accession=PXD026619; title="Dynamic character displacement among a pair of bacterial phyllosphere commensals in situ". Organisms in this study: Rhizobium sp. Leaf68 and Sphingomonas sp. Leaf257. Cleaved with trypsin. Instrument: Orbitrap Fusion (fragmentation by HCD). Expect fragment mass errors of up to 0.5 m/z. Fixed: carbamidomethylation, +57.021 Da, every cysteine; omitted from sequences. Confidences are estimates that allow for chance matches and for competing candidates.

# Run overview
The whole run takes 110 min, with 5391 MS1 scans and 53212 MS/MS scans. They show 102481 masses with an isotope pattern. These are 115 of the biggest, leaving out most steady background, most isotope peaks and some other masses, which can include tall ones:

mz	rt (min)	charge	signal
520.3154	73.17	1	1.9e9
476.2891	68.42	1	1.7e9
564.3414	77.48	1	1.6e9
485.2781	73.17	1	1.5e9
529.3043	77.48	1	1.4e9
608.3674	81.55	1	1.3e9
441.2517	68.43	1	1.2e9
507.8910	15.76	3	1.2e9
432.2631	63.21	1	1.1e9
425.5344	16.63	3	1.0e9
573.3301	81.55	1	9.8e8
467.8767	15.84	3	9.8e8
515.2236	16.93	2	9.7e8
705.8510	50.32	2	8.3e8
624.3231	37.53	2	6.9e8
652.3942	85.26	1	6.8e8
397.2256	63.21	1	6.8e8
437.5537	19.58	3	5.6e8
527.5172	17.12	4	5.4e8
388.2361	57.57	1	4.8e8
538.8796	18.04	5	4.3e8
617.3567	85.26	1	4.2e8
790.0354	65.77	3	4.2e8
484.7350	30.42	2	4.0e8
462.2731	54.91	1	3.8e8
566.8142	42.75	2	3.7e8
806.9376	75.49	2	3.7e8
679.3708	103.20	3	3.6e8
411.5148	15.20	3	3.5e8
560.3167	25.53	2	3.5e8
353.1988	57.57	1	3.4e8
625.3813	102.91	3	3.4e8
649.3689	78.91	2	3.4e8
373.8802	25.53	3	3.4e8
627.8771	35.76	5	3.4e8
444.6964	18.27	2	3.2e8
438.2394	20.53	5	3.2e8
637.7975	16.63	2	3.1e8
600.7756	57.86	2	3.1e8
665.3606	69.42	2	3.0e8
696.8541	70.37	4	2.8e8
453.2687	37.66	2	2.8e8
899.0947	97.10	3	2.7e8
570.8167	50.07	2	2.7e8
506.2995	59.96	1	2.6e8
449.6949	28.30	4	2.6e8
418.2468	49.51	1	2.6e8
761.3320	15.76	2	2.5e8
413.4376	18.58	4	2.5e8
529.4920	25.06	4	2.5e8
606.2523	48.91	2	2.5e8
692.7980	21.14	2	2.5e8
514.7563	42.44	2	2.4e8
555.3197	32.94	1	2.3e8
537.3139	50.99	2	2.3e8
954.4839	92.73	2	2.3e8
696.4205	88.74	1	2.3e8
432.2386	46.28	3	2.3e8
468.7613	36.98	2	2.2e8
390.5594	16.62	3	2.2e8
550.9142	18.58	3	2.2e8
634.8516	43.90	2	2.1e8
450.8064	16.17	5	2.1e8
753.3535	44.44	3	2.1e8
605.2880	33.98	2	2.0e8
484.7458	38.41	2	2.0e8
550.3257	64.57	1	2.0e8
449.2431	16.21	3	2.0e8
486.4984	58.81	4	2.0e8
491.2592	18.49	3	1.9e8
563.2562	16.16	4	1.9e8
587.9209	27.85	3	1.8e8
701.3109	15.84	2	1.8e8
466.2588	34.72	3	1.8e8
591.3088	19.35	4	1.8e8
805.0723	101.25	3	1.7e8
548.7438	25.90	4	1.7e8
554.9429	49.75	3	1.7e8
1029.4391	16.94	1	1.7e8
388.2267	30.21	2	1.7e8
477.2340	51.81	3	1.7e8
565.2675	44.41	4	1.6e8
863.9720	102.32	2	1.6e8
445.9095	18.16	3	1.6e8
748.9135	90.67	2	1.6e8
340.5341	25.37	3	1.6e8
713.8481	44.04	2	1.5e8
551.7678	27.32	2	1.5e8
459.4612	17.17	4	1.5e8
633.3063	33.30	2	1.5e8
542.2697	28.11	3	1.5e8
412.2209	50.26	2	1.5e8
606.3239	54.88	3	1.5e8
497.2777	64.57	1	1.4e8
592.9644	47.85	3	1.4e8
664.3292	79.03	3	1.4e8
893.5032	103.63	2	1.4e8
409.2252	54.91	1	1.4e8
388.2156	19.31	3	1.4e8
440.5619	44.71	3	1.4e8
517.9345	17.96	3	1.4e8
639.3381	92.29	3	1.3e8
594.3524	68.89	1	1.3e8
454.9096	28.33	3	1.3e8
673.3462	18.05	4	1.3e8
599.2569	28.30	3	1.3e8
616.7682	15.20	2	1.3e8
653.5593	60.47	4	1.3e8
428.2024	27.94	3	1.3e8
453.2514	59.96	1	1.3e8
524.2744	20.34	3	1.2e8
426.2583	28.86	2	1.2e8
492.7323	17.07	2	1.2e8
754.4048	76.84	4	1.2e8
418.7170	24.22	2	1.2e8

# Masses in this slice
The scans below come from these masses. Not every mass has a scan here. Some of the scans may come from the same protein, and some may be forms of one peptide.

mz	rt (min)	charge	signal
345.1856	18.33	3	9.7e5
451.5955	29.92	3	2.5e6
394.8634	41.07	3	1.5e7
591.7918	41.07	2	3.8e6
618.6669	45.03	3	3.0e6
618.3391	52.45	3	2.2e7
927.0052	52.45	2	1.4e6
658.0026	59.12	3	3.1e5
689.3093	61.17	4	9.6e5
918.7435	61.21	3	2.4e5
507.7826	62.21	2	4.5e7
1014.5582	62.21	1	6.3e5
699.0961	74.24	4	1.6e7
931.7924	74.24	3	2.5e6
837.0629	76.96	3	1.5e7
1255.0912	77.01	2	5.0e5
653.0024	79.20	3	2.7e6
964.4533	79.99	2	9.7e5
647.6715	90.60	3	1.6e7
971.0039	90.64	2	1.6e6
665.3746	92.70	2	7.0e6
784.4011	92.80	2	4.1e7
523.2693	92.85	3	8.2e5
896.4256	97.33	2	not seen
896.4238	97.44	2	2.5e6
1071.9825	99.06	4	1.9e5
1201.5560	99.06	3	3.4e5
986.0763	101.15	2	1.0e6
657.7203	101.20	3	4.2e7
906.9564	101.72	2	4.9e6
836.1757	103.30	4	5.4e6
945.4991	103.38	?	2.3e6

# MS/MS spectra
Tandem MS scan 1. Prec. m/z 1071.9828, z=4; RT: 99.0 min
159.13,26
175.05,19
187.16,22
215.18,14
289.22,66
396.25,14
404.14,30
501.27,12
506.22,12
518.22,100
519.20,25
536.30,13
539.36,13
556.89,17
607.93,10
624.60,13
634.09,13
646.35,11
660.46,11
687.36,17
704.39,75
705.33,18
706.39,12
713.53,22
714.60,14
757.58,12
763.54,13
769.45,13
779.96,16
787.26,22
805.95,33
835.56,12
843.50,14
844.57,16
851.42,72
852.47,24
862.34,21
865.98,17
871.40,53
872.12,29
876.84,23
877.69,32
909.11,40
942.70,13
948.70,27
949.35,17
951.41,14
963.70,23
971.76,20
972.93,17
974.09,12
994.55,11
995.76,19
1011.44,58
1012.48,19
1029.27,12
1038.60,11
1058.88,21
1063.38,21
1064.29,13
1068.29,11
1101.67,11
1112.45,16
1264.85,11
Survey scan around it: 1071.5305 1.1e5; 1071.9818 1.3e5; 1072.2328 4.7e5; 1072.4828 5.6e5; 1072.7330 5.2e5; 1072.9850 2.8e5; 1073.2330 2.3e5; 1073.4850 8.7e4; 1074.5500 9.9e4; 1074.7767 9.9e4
Call: IGEVHEGTATMDWMEQEQERGITITSAATTCFWNDNR
Reliability: firm
Close rivals: none found
Peak identities:
y1 175.05
y2 289.22
y3 404.14
y4 518.22
y5 704.39
y6 851.42
y7 1011.44
y7²⁺ 506.22
y8 1112.45
y8²⁺ 556.89
b5 536.30
b14²⁺ 779.96
b15²⁺ 844.57
b19²⁺ 1101.67
b21³⁺ 805.95
b22²⁺ 1264.85
b29³⁺ 1058.88
y4-NH3 501.27
y5-NH3 687.36
Imm-W 159.13
y4+i 519.20
y5+i 705.33
y6+i 852.47
y7+i 1012.48

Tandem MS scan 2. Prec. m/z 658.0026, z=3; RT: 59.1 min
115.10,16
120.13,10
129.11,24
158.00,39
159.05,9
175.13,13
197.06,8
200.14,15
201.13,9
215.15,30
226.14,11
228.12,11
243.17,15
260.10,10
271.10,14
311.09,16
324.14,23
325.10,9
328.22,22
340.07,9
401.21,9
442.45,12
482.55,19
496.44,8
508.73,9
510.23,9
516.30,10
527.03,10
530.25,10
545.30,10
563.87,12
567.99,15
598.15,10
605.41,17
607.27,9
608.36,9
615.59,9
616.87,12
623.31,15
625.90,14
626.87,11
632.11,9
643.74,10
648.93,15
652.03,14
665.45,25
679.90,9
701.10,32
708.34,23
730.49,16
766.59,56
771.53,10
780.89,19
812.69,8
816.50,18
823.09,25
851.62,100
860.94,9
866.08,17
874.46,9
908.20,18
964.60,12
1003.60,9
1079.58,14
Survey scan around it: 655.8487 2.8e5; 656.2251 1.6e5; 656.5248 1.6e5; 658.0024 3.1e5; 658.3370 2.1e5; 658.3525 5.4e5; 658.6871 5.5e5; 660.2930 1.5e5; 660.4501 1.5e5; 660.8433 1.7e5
Call: (carb)-NIGIMAHIDAGKTTTTER
Reliability: good
Close rivals: none found
Peak identities:
y1 175.13
y5 607.27
y6 708.34
y9 964.60
y12²⁺ 665.45
y13²⁺ 701.10
y14²⁺ 766.59
y15²⁺ 823.09
y16²⁺ 851.62
y17²⁺ 908.20
b1 158.00
b2 271.10
b3 328.22
b3-NH3 311.09
a2 243.17
y10 or b10 1079.58

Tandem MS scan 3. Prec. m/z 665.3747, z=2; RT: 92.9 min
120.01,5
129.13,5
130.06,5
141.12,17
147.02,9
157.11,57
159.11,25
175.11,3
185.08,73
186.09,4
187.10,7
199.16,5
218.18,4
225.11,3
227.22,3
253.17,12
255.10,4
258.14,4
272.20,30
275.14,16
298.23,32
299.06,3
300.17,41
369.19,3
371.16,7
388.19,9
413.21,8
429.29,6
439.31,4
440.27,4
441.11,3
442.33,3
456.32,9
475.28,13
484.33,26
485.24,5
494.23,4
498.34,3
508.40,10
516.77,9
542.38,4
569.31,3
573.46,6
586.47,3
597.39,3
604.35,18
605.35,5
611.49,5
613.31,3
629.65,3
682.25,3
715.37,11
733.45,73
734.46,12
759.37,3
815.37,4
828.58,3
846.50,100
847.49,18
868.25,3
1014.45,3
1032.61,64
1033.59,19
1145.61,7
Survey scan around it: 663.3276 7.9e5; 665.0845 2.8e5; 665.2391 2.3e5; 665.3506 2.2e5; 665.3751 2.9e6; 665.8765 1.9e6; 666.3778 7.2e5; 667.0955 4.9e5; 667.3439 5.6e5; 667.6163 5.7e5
Call: AIIWLEESLGAK
Reliability: firm
Close rivals: none found
Peak identities:
y1 147.02
y2 218.18
y3 275.14
y4 388.19
y5 475.28
y6 604.35
y7 733.45
y8 846.50
y9 1032.61
y9²⁺ 516.77
y10 1145.61
y10²⁺ 573.46
b2 185.08
b3 298.23
b4 484.33
b5 597.39
y1-H2O 129.13
y3-NH3 258.14
y4-NH3 371.16
y7-H2O 715.37
y9-H2O 1014.45
a2 157.11
a4 456.32
a5 569.31
Imm-W 159.11
b4+i 485.24
y6+i 605.35
y7+i 734.46
y8+i 847.49
y9+i 1033.59

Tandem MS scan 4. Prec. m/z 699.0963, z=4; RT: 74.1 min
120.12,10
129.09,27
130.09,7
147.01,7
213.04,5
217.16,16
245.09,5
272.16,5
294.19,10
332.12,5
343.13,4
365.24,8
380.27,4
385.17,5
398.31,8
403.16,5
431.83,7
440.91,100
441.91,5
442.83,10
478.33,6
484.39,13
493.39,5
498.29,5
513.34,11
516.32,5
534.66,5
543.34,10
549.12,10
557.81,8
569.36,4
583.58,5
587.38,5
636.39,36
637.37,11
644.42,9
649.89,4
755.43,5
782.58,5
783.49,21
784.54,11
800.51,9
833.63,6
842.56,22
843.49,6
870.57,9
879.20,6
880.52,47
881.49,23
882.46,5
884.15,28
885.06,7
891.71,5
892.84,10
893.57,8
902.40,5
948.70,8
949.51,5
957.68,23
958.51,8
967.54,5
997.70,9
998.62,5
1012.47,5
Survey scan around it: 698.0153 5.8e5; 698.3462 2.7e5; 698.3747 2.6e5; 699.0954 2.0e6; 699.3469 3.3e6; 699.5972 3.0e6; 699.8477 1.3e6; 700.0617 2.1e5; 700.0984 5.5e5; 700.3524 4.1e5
Call: GVKLDGETPDERPSSDTEPFSALAFK
Reliability: firm
Close rivals: none found
Peak identities:
y2 294.19
y3 365.24
y4 478.33
y6 636.39
y7 783.49
y8 880.52
y8²⁺ 440.91
y16²⁺ 891.71
y18²⁺ 997.70
b4 398.31
b5 513.34
b8 800.51
b10 1012.47
b16²⁺ 842.56
b17²⁺ 892.84
b18²⁺ 957.68
b4-H2O 380.27
b17-H2O²⁺ 884.15
a2 or y1-H2O 129.09
b18-H2O²⁺ or y17²⁺ 948.70
Imm-F 120.12
y6+i 637.37
y7+i 784.54
y8+i 881.49

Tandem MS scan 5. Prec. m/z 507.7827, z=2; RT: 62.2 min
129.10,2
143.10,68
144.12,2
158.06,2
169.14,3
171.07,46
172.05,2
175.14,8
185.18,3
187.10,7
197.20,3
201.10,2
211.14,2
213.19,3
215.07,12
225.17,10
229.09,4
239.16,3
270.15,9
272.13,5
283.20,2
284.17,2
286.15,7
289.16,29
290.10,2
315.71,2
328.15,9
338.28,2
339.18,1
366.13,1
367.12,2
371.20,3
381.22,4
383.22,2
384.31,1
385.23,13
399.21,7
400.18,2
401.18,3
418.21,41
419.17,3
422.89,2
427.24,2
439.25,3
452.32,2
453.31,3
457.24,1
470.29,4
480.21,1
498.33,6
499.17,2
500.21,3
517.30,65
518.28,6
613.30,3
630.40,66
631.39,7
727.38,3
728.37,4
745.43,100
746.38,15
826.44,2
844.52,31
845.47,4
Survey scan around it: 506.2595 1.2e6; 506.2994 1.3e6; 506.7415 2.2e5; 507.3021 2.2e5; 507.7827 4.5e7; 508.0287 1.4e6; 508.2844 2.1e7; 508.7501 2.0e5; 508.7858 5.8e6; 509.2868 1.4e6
Call: GLVDLVENR
Reliability: firm
Close rivals: none found
Peak identities:
y1 175.14
y2 289.16
y3 418.21
y4 517.30
y5 630.40
y5²⁺ 315.71
y6 745.43
y7 844.52
y7²⁺ 422.89
b2 171.07
b3 270.15
b4 385.23
b5 498.33
y1-NH3 158.06
y2-NH3 272.13
y3-NH3 401.18
y4-NH3 500.21
y5-NH3 613.30
y6-H2O 727.38
y6-NH3 728.37
y7-H2O 826.44
a2 143.10
y3+i 419.17
b5+i 499.17
y4+i 518.28
y5+i 631.39
y6+i 746.38
y7+i 845.47

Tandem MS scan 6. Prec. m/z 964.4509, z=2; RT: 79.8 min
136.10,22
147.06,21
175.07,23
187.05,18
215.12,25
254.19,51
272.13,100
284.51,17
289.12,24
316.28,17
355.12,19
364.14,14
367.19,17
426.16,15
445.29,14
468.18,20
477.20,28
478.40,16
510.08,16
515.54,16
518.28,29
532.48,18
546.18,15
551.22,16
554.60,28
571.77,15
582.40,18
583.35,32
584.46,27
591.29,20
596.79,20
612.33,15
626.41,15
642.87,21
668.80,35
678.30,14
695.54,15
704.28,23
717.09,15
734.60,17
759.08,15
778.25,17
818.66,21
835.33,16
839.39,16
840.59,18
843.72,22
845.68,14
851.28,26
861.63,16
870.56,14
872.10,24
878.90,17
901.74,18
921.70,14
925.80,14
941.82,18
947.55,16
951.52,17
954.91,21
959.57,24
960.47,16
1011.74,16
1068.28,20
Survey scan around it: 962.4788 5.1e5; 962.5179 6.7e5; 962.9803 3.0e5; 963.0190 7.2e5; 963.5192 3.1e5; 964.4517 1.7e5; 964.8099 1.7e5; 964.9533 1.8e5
Relative to scan 1, this peptide measures about 2357.01 Da lighter. The peaks in common include that scan's y1, y2, y4, y5 and y6.
Call: GITITSAATTCFWNDNR
Reliability: firm
Close rivals: none found
Peak identities:
y1 175.07
y2 289.12
y4 518.28
y5 704.28
y6 851.28
y10²⁺ 642.87
y11²⁺ 678.30
b3 272.13
b3-H2O 254.19
b4-H2O 367.19
b5-H2O 468.18
b7-H2O 626.41

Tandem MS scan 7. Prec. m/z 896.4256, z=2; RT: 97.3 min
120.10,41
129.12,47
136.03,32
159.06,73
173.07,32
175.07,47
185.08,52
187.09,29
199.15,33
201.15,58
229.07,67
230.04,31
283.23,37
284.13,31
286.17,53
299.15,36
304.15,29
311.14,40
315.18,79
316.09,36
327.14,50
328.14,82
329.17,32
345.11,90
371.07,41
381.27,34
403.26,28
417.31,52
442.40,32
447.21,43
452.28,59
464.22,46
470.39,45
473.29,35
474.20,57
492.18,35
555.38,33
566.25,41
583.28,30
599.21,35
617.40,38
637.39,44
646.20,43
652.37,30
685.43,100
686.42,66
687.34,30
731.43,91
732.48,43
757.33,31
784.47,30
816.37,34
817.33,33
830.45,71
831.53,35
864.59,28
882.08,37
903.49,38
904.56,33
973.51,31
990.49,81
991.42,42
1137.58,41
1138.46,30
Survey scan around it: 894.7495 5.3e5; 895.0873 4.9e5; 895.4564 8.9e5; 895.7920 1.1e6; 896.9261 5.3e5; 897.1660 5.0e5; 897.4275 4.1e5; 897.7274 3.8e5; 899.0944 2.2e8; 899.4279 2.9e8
Call: TGADFYFCVNSIIER
Reliability: firm
Close rivals: none found
Peak identities:
y1 175.07
y2 304.15
y3 417.31
y5 617.40
y6 731.43
y7 830.45
y8 990.49
y9 1137.58
b2 159.06
b4 345.11
b5 492.18
b4-H2O 327.14
b5-H2O 474.20
b7-H2O 784.47
Imm-F 120.10
Imm-Y 136.03
y6+i 732.48
y7+i 831.53
y8+i 991.42
y9+i 1138.46

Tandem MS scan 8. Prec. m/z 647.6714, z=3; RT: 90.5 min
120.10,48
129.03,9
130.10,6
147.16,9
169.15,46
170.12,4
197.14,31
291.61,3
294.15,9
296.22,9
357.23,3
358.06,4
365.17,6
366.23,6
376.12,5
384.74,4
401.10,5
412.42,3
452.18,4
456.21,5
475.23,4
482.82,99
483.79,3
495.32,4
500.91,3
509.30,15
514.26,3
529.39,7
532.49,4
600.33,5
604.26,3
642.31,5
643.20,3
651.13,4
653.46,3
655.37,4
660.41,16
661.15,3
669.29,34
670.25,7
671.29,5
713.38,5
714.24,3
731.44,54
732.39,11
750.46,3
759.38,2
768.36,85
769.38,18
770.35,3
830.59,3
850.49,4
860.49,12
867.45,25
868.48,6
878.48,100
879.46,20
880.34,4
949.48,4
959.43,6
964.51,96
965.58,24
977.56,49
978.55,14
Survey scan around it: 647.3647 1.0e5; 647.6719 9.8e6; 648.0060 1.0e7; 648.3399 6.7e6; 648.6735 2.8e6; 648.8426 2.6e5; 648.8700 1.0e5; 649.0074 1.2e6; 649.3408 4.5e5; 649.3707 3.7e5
Call: KGTLEMAFVPVVCGSAFK
Reliability: firm
Close rivals: none found
Peak identities:
y1 147.16
y2 294.15
y3 365.17
y5 509.30
y6 669.29
y7 768.36
y7²⁺ 384.74
y8 867.45
y9 964.51
y9²⁺ 482.82
y10²⁺ 532.49
b5 529.39
b6 660.41
b7 731.44
b7²⁺ 366.23
b9 977.56
y7-H2O 750.46
b2-NH3 169.15
b7-H2O 713.38
b8-H2O 860.49
b8 or y16²⁺ 878.48
Imm-F 120.10
y6+i 670.25
b7+i 732.39
y7+i 769.38
y8+i 868.48
y9+i 965.58
b9+i 978.55

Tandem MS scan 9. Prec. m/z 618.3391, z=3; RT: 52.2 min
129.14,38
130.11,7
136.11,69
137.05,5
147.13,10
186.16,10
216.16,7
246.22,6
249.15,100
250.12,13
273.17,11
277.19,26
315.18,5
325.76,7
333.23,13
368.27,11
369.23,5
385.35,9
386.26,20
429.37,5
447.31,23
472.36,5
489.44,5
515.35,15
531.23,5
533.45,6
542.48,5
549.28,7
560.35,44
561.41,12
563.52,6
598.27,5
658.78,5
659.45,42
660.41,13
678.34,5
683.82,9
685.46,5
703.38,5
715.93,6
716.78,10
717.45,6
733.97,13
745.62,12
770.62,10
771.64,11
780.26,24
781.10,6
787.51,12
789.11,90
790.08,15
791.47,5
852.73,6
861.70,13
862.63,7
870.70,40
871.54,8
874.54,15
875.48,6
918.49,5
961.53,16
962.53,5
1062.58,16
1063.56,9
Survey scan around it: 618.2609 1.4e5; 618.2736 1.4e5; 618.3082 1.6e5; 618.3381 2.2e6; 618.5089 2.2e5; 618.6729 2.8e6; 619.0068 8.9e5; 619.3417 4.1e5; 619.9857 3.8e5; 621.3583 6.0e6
Call: IYSGKLETSSQVLNSVK
Reliability: firm
Close rivals: none found
Peak identities:
y1 147.13
y2 246.22
y3 333.23
y4 447.31
y5 560.35
y6 659.45
y7 787.51
y8 874.54
y9 961.53
y10 1062.58
y13²⁺ 716.78
y14²⁺ 745.62
y15²⁺ 789.11
y16²⁺ 870.70
b2 277.19
b5 549.28
b7 791.47
y1-H2O 129.14
y3-H2O 315.18
y16-H2O²⁺ 861.70
a2 249.15
Imm-Y 136.11
y5+i 561.41
y6+i 660.41
y10+i 1063.56

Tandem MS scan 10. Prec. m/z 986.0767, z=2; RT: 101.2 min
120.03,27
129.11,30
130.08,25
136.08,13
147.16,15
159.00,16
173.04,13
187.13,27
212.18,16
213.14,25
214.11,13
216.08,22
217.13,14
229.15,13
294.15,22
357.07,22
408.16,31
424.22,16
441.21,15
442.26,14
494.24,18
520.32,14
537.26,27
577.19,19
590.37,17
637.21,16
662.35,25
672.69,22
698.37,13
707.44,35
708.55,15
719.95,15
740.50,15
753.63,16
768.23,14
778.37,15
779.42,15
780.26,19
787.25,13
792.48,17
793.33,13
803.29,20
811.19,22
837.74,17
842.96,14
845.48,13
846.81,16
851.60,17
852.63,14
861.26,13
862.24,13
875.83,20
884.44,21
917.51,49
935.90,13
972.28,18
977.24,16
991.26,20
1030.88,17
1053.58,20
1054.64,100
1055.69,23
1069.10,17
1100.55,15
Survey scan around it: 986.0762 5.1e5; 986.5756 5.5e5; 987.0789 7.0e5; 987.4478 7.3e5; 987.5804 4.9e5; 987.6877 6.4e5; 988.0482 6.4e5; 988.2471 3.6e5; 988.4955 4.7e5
Call: LGARPAVLYLPIGIEGGFK
Reliability: firm
Close rivals: none found
Peak identities:
y1 147.16
y2 294.15
y4 408.16
y5 537.26
y7 707.44
y9 917.51
b10 1054.64
y1-H2O 129.11
p-H2O²⁺ 977.24
Imm-F 120.03
Imm-Y 136.08
y7+i 708.55
b10+i 1055.69

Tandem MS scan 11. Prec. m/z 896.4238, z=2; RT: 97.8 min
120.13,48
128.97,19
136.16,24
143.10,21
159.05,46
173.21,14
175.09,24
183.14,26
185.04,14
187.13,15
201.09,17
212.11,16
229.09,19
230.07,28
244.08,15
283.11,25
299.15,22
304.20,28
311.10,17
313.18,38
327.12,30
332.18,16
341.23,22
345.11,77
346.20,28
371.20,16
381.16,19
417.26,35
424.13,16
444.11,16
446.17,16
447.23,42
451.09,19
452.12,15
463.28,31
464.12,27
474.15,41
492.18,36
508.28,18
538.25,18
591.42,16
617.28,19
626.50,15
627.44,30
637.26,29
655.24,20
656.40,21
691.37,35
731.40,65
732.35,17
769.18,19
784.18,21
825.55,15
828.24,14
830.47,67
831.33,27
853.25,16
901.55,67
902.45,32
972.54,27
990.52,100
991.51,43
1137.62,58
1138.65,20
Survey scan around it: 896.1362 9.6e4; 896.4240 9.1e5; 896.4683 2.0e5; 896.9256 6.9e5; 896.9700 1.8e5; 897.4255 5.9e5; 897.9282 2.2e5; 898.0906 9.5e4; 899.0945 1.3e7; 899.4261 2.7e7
Same precursor as scan 7 and at about the same time. Recurring here: scan 7's y1, y2, y3, y5, y6, y7, y8 and y9.
Call: TGADFYFCVNSIIER
Reliability: firm
Close rivals: none found
Peak identities:
y1 175.09
y2 304.20
y3 417.26
y5 617.28
y6 731.40
y7 830.47
y8 990.52
y9 1137.62
b2 159.05
b3 230.07
b4 345.11
b5 492.18
b6 655.24
b3-H2O 212.11
b4-H2O 327.12
b5-H2O 474.15
b6-H2O 637.26
Imm-F 120.13
Imm-Y 136.16
y6+i 732.35
y7+i 831.33
y8+i 991.51
y9+i 1138.65

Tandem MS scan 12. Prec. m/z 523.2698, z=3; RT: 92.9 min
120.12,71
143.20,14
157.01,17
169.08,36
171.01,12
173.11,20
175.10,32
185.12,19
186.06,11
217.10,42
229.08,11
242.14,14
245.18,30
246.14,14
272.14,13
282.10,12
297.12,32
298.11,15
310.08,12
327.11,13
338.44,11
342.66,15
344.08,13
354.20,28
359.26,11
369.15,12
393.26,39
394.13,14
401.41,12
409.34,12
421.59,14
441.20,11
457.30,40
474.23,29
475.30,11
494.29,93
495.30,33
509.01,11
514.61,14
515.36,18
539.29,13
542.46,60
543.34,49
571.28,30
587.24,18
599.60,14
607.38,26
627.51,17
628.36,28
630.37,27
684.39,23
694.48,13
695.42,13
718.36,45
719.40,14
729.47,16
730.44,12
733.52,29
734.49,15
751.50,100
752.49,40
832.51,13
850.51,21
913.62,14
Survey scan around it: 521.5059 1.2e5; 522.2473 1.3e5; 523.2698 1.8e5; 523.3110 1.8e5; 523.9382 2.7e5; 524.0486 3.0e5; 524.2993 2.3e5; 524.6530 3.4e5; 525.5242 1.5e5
Call: IMNDPFVGSLTFAR
Reliability: firm
Close rivals: none found
Peak identities:
y1 175.10
y2 246.14
y3 393.26
y4 494.29
y5 607.38
y6 694.48
y7 751.50
y8 850.51
b2 245.18
b3 359.26
b4 474.23
b5 571.28
b6 718.36
b7²⁺ 409.34
a2 217.10
Imm-F 120.12
y3+i 394.13
b4+i 475.30
y4+i 495.30
b6+i 719.40
y7+i 752.49

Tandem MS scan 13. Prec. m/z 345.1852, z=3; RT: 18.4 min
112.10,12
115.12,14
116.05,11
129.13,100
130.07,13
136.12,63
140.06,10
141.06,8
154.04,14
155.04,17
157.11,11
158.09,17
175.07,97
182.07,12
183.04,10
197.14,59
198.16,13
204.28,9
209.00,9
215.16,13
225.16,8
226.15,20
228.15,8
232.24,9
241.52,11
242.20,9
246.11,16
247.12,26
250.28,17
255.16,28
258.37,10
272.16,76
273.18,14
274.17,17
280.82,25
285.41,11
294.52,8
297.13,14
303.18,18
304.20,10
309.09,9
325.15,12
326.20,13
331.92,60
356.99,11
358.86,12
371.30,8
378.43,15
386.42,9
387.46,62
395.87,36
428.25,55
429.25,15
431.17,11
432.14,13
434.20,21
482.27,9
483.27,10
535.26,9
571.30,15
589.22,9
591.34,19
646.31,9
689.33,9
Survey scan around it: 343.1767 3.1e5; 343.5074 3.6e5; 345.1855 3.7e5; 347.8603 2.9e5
Call: QADKYGVPR
Reliability: firm
Close rivals: none found
Peak identities:
y1 175.07
y2 272.16
y3 371.30
y4 428.25
y5 591.34
b6²⁺ 331.92
b2-H2O 182.07
Imm-Y 136.12
y4+i 429.25

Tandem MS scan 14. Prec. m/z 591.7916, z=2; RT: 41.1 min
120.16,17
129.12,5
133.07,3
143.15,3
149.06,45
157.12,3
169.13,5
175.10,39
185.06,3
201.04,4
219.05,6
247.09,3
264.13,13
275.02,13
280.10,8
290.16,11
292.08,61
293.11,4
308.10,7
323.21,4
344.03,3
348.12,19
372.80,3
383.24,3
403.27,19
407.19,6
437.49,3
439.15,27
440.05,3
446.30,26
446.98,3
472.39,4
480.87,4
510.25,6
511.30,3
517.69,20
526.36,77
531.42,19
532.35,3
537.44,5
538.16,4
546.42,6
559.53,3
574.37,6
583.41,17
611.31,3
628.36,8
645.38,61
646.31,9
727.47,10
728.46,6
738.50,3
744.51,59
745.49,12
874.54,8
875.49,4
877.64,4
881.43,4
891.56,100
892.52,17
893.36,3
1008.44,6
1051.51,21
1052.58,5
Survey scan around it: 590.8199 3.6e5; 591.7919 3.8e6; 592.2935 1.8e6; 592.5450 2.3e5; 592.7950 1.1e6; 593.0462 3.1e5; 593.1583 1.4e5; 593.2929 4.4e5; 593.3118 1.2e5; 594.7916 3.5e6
Call: MCFVNKLDR
Reliability: firm
Close rivals: none found
Peak identities:
y1 175.10
y2 290.16
y3 403.27
y4 531.42
y5 645.38
y5²⁺ 323.21
y6 744.51
y6²⁺ 372.80
y7 891.56
y7²⁺ 446.30
y8 1051.51
y8²⁺ 526.36
b2 292.08
b3 439.15
b4 538.16
b8 1008.44
y1-H2O 157.12
y5-NH3 628.36
y6-NH3 727.47
y7-NH3 874.54
b2-NH3 275.02
a2 264.13
a4 510.25
Imm-F 120.16
b3+i 440.05
y4+i 532.35
y5+i 646.31
y6+i 745.49
y7+i 892.52
y8+i 1052.58

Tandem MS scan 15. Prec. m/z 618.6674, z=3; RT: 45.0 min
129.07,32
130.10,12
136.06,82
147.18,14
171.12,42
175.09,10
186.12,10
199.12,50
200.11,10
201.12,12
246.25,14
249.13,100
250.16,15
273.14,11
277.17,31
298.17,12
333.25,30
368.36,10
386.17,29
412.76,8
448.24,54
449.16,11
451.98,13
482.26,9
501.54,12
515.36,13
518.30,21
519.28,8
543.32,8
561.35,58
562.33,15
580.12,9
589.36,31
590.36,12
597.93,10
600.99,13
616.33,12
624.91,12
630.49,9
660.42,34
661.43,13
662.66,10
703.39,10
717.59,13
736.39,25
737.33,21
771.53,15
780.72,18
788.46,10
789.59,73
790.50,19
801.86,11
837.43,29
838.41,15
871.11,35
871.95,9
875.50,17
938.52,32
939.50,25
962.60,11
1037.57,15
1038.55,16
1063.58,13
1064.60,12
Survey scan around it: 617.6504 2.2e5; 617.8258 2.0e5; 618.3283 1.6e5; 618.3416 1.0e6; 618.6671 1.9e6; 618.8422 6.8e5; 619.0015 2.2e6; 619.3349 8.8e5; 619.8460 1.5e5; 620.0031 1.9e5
Against scan 9, the neutral mass is about 0.98 Da heavier. The peaks in common include that scan's b2, y1, y2, y3, y15²⁺ and y16²⁺.
Call: IYSGKLETSSQVLN(deam)SVK
Reliability: firm
Close rivals: none found
Peak identities:
y1 147.18
y2 246.25
y3 333.25
y4 448.24
y5 561.35
y6 660.42
y7 788.46
y8 875.50
y9 962.60
y10 1063.58
y13²⁺ 717.59
y15²⁺ 789.59
y16²⁺ 871.11
b2 277.17
b11²⁺ 597.93
y1-H2O 129.07
y5-H2O 543.32
a2 249.13
Imm-Y 136.06
y4+i 449.16
y5+i 562.33
y6+i 661.43

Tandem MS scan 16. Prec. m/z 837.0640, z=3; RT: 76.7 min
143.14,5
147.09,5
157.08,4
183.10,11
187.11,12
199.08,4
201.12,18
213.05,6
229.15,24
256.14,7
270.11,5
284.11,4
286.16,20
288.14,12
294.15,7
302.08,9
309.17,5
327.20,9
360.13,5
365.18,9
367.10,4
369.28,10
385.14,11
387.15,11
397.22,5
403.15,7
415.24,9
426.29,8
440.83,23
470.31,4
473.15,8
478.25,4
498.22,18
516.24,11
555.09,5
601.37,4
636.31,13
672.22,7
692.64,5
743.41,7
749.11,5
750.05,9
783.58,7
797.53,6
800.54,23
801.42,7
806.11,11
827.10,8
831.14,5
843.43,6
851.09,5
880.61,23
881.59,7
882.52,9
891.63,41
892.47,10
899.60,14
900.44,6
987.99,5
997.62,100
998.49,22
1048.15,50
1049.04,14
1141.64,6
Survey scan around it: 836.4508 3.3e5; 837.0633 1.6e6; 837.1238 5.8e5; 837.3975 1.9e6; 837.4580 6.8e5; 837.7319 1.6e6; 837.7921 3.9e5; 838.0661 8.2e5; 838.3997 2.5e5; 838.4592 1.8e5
Compared with scan 4, this peptide measures about 284.19 Da lighter. The peaks in common include scan 4's y3, y4, y6, y7, y8, y8²⁺, y16²⁺ and y18²⁺. Shifted by that mass: that scan's b5 to 229.15 (b2 here), b8 to 516.24 (b5 here).
Call: LDGETPDERPSSDTEPFSALAFK
Reliability: firm
Close rivals: none found
Peak identities:
y1 147.09
y2 294.15
y3 365.18
y3²⁺ 183.10
y4 478.25
y6 636.31
y7 783.58
y8 880.61
y8²⁺ 440.83
y14²⁺ 749.11
y15²⁺ 827.10
y16²⁺ 891.63
y18²⁺ 997.62
y19²⁺ 1048.15
b2 229.15
b3 286.16
b4 415.24
b5 516.24
y16-H2O²⁺ 882.52
b4-H2O 397.22
b5-H2O 498.22
a2 201.12
y8+i 881.59

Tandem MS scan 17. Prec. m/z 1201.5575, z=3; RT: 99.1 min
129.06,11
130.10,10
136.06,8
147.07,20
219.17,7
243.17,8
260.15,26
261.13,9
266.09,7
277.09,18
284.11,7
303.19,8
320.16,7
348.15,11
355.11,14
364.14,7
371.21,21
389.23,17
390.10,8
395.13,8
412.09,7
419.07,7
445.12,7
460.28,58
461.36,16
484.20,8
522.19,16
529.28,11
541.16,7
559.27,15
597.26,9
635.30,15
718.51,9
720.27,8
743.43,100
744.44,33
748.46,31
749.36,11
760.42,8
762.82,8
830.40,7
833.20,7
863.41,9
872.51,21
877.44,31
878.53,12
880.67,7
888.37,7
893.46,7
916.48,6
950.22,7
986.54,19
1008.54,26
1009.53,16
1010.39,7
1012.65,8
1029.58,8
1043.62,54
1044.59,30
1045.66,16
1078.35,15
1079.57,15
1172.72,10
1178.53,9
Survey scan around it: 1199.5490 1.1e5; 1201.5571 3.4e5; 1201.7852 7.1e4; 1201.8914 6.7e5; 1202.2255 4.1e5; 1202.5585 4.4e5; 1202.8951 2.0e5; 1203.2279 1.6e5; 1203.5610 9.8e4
Call: YRSDLIEMAVEQDDAAMEAYLEGN(deam)EPTVAELK picked at isotope +1
Reliability: fair
Close rivals: YRSDLIEMAVEQ(deam)DDAAMEAYLEGNEPTVAELK picked at isotope +1 - speculative; YRSDLIEMAVEQDDAAMEAYLEGNEPTVAELK picked at isotope +2 - speculative
Deamidation and a 13C precursor both add about 1 Da.
Peak identities (top candidate):
y1 147.07
y2 260.15
y3 389.23
y4 460.28
y5 559.27
b2 320.16
b4 522.19
b5 635.30
b6 748.46
b7 877.44
b8 1008.54
b9 1079.57
b10 1178.53
b12²⁺ 718.51
y1-H2O 129.06
y2-NH3 243.17
y3-H2O 371.21
b2-NH3 303.19
y4+i 461.36
b6+i 749.36
b7+i 878.53
b8+i 1009.53

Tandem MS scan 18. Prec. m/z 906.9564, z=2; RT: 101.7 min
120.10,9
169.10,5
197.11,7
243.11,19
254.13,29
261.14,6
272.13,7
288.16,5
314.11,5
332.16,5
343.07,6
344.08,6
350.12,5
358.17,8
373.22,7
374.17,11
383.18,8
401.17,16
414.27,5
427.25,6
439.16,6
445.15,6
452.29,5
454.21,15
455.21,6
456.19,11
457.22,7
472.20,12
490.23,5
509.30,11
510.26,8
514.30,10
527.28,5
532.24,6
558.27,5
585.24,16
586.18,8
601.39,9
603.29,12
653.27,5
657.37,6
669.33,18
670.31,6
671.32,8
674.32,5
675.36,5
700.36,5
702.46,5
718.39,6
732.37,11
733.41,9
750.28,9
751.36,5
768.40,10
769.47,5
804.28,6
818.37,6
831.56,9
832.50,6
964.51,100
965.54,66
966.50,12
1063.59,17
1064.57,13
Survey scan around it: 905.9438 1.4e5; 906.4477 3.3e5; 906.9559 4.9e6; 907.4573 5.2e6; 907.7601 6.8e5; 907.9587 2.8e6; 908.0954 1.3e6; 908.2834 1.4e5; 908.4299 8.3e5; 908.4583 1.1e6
Compared with scan 8, this peptide measures about 128.09 Da lighter. The peaks in common include that scan's y5, y6, y7 and y9. Moved by the same mass: that scan's b5 to 401.17 (b4 here), b6 to 532.24 (b5 here), b7 to 603.29 (b6 here).
Call: GTLEMAFVPVVCGSAFK
Reliability: firm
Close rivals: none found
Peak identities:
y4 452.29
y5 509.30
y6 669.33
y7 768.40
y9 964.51
y10 1063.59
b3 272.13
b4 401.17
b5 532.24
b6 603.29
b7 750.28
b3-H2O 254.13
b4-H2O 383.18
b5-H2O 514.30
b6-H2O 585.24
b7-H2O 732.37
a4 373.22
Imm-F 120.10
y6+i 670.31
y7+i 769.47
y9+i 965.54
y10+i 1064.57

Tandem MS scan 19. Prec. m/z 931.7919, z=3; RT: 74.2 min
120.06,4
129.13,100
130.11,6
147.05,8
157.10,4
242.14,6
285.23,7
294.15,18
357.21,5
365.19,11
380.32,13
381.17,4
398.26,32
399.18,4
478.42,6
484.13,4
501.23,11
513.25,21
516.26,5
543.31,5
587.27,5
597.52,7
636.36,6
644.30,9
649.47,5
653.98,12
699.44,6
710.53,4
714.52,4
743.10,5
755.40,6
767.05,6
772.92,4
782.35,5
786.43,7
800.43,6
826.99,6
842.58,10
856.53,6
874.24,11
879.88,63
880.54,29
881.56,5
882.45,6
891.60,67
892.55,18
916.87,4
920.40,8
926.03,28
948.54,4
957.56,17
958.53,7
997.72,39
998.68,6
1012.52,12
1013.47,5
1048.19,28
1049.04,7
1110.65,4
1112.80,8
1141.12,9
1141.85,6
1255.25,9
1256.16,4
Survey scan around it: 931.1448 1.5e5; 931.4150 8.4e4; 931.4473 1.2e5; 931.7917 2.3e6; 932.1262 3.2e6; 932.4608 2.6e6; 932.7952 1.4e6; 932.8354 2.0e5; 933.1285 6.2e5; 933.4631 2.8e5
The same neutral mass as scan 4, in a different charge state and at about the same time. Shared peaks include that scan's b18²⁺, y2, y3, y4, y6, y8, y16²⁺ and y18²⁺.
Call: GVKLDGETPDERPSSDTEPFSALAFK
Reliability: firm
Close rivals: none found
Peak identities:
y1 147.05
y2 294.15
y3 365.19
y4 478.42
y6 636.36
y8 880.54
y10 1110.65
y15²⁺ 826.99
y16²⁺ 891.60
y18²⁺ 997.72
y19²⁺ 1048.19
y21²⁺ 1141.12
y23²⁺ 1255.25
y24³⁺ 879.88
b2 157.10
b3 285.23
b4 398.26
b5 513.25
b7 699.44
b8 800.43
b10 1012.52
b12²⁺ 649.47
b16²⁺ 842.58
b18²⁺ 957.56
b4-H2O 380.32
b8-H2O 782.35
a2 or y1-H2O 129.13
p-H2O³⁺ 926.03
Imm-F 120.06
b4+i 399.18
y8+i 881.56
b10+i 1013.47

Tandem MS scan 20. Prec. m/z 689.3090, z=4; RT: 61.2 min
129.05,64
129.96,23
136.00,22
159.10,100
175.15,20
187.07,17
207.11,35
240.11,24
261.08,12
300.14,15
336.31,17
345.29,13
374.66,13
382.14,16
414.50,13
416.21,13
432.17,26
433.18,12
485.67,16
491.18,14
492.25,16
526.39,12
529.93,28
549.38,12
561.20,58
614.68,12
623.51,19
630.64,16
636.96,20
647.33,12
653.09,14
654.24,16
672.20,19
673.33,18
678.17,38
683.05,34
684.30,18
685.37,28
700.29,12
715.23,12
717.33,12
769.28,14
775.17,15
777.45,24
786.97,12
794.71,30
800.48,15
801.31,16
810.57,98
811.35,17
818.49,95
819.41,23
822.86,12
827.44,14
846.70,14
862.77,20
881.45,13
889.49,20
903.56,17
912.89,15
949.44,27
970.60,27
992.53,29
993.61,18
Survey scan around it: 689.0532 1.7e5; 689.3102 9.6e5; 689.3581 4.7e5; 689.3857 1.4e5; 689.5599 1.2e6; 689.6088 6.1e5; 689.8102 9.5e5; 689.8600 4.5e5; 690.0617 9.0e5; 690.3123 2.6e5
Call: SYKIGEVHEGTATMDWMEQEQER
Reliability: firm
Close rivals: none found
Peak identities:
y1 175.15
y3 432.17
y4 561.20
y5²⁺ 345.29
y6 818.49
y7 949.44
b4 492.25
b5 549.38
b12²⁺ 636.96
b15²⁺ 810.57
b16²⁺ 903.56
b6 or b13-H2O²⁺ 678.17
b7 or y12²⁺ 777.45
Imm-Y 136.00
Imm-W 159.10
y6+i 819.41

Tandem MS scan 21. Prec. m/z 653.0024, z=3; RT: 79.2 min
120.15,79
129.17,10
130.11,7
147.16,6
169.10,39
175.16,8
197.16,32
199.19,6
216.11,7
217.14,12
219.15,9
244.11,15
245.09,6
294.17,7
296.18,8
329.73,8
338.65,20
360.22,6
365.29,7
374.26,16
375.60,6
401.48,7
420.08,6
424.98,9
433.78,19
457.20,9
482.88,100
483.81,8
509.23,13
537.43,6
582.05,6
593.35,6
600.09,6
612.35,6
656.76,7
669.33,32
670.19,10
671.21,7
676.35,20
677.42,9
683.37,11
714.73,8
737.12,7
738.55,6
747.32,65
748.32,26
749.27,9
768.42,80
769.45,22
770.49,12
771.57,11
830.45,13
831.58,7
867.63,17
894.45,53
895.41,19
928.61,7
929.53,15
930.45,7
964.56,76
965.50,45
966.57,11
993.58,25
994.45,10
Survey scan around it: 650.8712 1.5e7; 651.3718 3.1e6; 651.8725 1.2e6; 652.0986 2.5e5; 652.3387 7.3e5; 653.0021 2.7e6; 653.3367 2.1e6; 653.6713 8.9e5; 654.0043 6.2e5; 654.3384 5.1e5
Compared with scan 8, this peptide measures about 15.99 Da heavier. Shared peaks include that scan's y1, y2, y3, y5, y6, y7, y9 and y9²⁺. Moved by the same mass, divided by the ion's charge: that scan's b6 to 676.35, b7 to 747.32, b7²⁺ to 374.26, b9 to 993.58.
Call: KGTLEM(ox)AFVPVVCGSAFK
Reliability: firm
Close rivals: none found
Peak identities:
y1 147.16
y2 294.17
y3 365.29
y5 509.23
y6 669.33
y7 768.42
y9 964.56
y9²⁺ 482.88
b6 676.35
b6²⁺ 338.65
b7 747.32
b7²⁺ 374.26
b8 894.45
b9 993.58
y1-H2O 129.17
b2-NH3 169.10
Imm-F 120.15
y6+i 670.19
b6+i 677.42
b7+i 748.32
y7+i 769.45
b8+i 895.41
y9+i 965.50
b9+i 994.45

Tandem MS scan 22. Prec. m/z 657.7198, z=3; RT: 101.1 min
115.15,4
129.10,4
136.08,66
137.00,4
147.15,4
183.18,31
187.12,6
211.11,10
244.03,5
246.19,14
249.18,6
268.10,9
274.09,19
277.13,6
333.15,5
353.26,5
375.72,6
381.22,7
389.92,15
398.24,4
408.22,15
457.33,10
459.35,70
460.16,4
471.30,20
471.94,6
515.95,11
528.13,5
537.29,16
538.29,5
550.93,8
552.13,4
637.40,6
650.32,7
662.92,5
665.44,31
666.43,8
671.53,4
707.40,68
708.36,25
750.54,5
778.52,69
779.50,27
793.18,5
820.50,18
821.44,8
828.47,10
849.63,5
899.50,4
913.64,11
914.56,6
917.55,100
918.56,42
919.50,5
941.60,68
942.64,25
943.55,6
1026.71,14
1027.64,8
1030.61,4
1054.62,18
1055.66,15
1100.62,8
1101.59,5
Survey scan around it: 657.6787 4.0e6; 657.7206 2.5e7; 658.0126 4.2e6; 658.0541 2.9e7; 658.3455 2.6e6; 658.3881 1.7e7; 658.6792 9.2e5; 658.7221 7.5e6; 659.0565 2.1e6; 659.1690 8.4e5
Same neutral mass as scan 10, in a different charge state and at about the same time. Recurring here: scan 10's b10, y1, y4, y5, y7 and y9.
Call: LGARPAVLYLPIGIEGGFK
Reliability: firm
Close rivals: none found
Peak identities:
y1 147.15
y4 408.22
y5 537.29
y6 650.32
y7 707.40
y8 820.50
y9 917.55
y9²⁺ 459.35
y10 1030.61
y10²⁺ 515.95
b4 398.24
b7 665.44
b8 778.52
b8²⁺ 389.92
b9 941.60
b9²⁺ 471.30
b10 1054.62
y1-H2O 129.10
y9-H2O 899.50
b4-NH3 381.22
a7 637.40
a8 750.54
a10 1026.71
Imm-Y 136.08
y5+i 538.29
b7+i 666.43
y7+i 708.36
b8+i 779.50
y8+i 821.44
y9+i 918.56
b9+i 942.64
b10+i 1055.66

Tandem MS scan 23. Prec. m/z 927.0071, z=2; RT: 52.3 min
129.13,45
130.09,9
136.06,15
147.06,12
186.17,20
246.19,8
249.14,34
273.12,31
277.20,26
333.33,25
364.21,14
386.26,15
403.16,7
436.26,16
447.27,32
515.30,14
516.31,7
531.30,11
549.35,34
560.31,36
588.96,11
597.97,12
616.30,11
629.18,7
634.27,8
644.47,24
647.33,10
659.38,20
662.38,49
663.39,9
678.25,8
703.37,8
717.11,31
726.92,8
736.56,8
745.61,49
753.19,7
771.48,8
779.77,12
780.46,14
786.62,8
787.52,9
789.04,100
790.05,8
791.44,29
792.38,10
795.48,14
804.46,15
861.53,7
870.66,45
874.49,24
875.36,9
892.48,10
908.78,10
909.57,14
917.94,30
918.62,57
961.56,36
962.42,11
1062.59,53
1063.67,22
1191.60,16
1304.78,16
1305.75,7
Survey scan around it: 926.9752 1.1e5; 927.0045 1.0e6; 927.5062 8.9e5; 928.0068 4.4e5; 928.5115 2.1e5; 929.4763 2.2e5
Same neutral mass as scan 9, at another charge and at about the same time. Shared peaks include that scan's y6, y7, y9, y10, y13²⁺, y14²⁺, y15²⁺ and y16²⁺.
Call: IYSGKLETSSQVLNSVK
Reliability: firm
Close rivals: none found
Peak identities:
y1 147.06
y2 246.19
y3 333.33
y4 447.27
y5 560.31
y6 659.38
y7 787.52
y9 961.56
y10 1062.59
y11 1191.60
y12 1304.78
y13²⁺ 717.11
y14²⁺ 745.61
y15²⁺ 789.04
y16²⁺ 870.66
b2 277.20
b3 364.21
b5 549.35
b6 662.38
b7 791.44
b8 892.48
b11²⁺ 597.97
b12²⁺ 647.33
b15²⁺ 804.46
y1-H2O 129.13
y14-H2O²⁺ 736.56
y16-H2O²⁺ 861.53
b4-H2O 403.16
b5-H2O 531.30
b6-H2O 644.47
a2 249.14
a6 634.27
y8 or b8-H2O 874.49
p-H2O²⁺ 917.94
Imm-Y 136.06
b6+i 663.39
b7+i 792.38
y9+i 962.42
y10+i 1063.67
y12+i 1305.75

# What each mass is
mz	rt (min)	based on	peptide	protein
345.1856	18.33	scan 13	QADKYGVPR	fusA
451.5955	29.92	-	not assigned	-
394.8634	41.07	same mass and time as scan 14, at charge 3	MCFVNKLDR	fusA
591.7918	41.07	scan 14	MCFVNKLDR	fusA
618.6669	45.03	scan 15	IYSGKLETSSQVLN(deam)SVK	fusA
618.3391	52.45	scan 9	IYSGKLETSSQVLNSVK	fusA
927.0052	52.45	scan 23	IYSGKLETSSQVLNSVK	fusA
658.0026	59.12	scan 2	(carb)-NIGIMAHIDAGKTTTTER	fusA
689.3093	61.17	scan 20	SYKIGEVHEGTATMDWMEQEQER	fusA
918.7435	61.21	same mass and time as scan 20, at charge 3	SYKIGEVHEGTATMDWMEQEQER	fusA
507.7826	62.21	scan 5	GLVDLVENR	fusA
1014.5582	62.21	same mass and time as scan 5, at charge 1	GLVDLVENR	fusA
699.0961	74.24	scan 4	GVKLDGETPDERPSSDTEPFSALAFK	fusA
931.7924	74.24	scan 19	GVKLDGETPDERPSSDTEPFSALAFK	fusA
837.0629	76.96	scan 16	LDGETPDERPSSDTEPFSALAFK	fusA
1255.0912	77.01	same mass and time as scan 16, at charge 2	LDGETPDERPSSDTEPFSALAFK	fusA
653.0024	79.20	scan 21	KGTLEM(ox)AFVPVVCGSAFK	fusA
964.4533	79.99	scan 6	GITITSAATTCFWNDNR	fusA
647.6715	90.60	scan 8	KGTLEMAFVPVVCGSAFK	fusA
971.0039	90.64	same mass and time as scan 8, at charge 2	KGTLEMAFVPVVCGSAFK	fusA
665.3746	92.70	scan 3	AIIWLEESLGAK	fusA
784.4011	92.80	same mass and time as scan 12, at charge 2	IMNDPFVGSLTFAR	fusA
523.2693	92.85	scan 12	IMNDPFVGSLTFAR	fusA
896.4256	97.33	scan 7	TGADFYFCVNSIIER	fusA
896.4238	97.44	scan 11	TGADFYFCVNSIIER	fusA
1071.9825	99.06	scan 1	IGEVHEGTATMDWMEQEQERGITITSAATTCFWNDNR	fusA
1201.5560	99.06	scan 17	YRSDLIEMAVEQDDAAMEAYLEGN(deam)EPTVAELK picked at isotope +1 (uncertain)	fusA
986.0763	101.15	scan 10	LGARPAVLYLPIGIEGGFK	fusA
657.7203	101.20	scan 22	LGARPAVLYLPIGIEGGFK	fusA
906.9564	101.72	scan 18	GTLEMAFVPVVCGSAFK	fusA
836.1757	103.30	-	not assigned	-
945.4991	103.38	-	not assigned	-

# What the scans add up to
- Scans 1, 2, 3, 4, 5, 6, 7, 8, 9, 10, 11, 12, 13, 14, 15, 16, 17, 18, 19, 20, 21, 22 and 23: 17 peptides of Elongation factor G (fusA, A0A147J999, Sphingomonas sanguinis). These scans cover residues 12-29, 37-76, 122-194, 211-242, 247-264 and 290-346 of its 691 residues.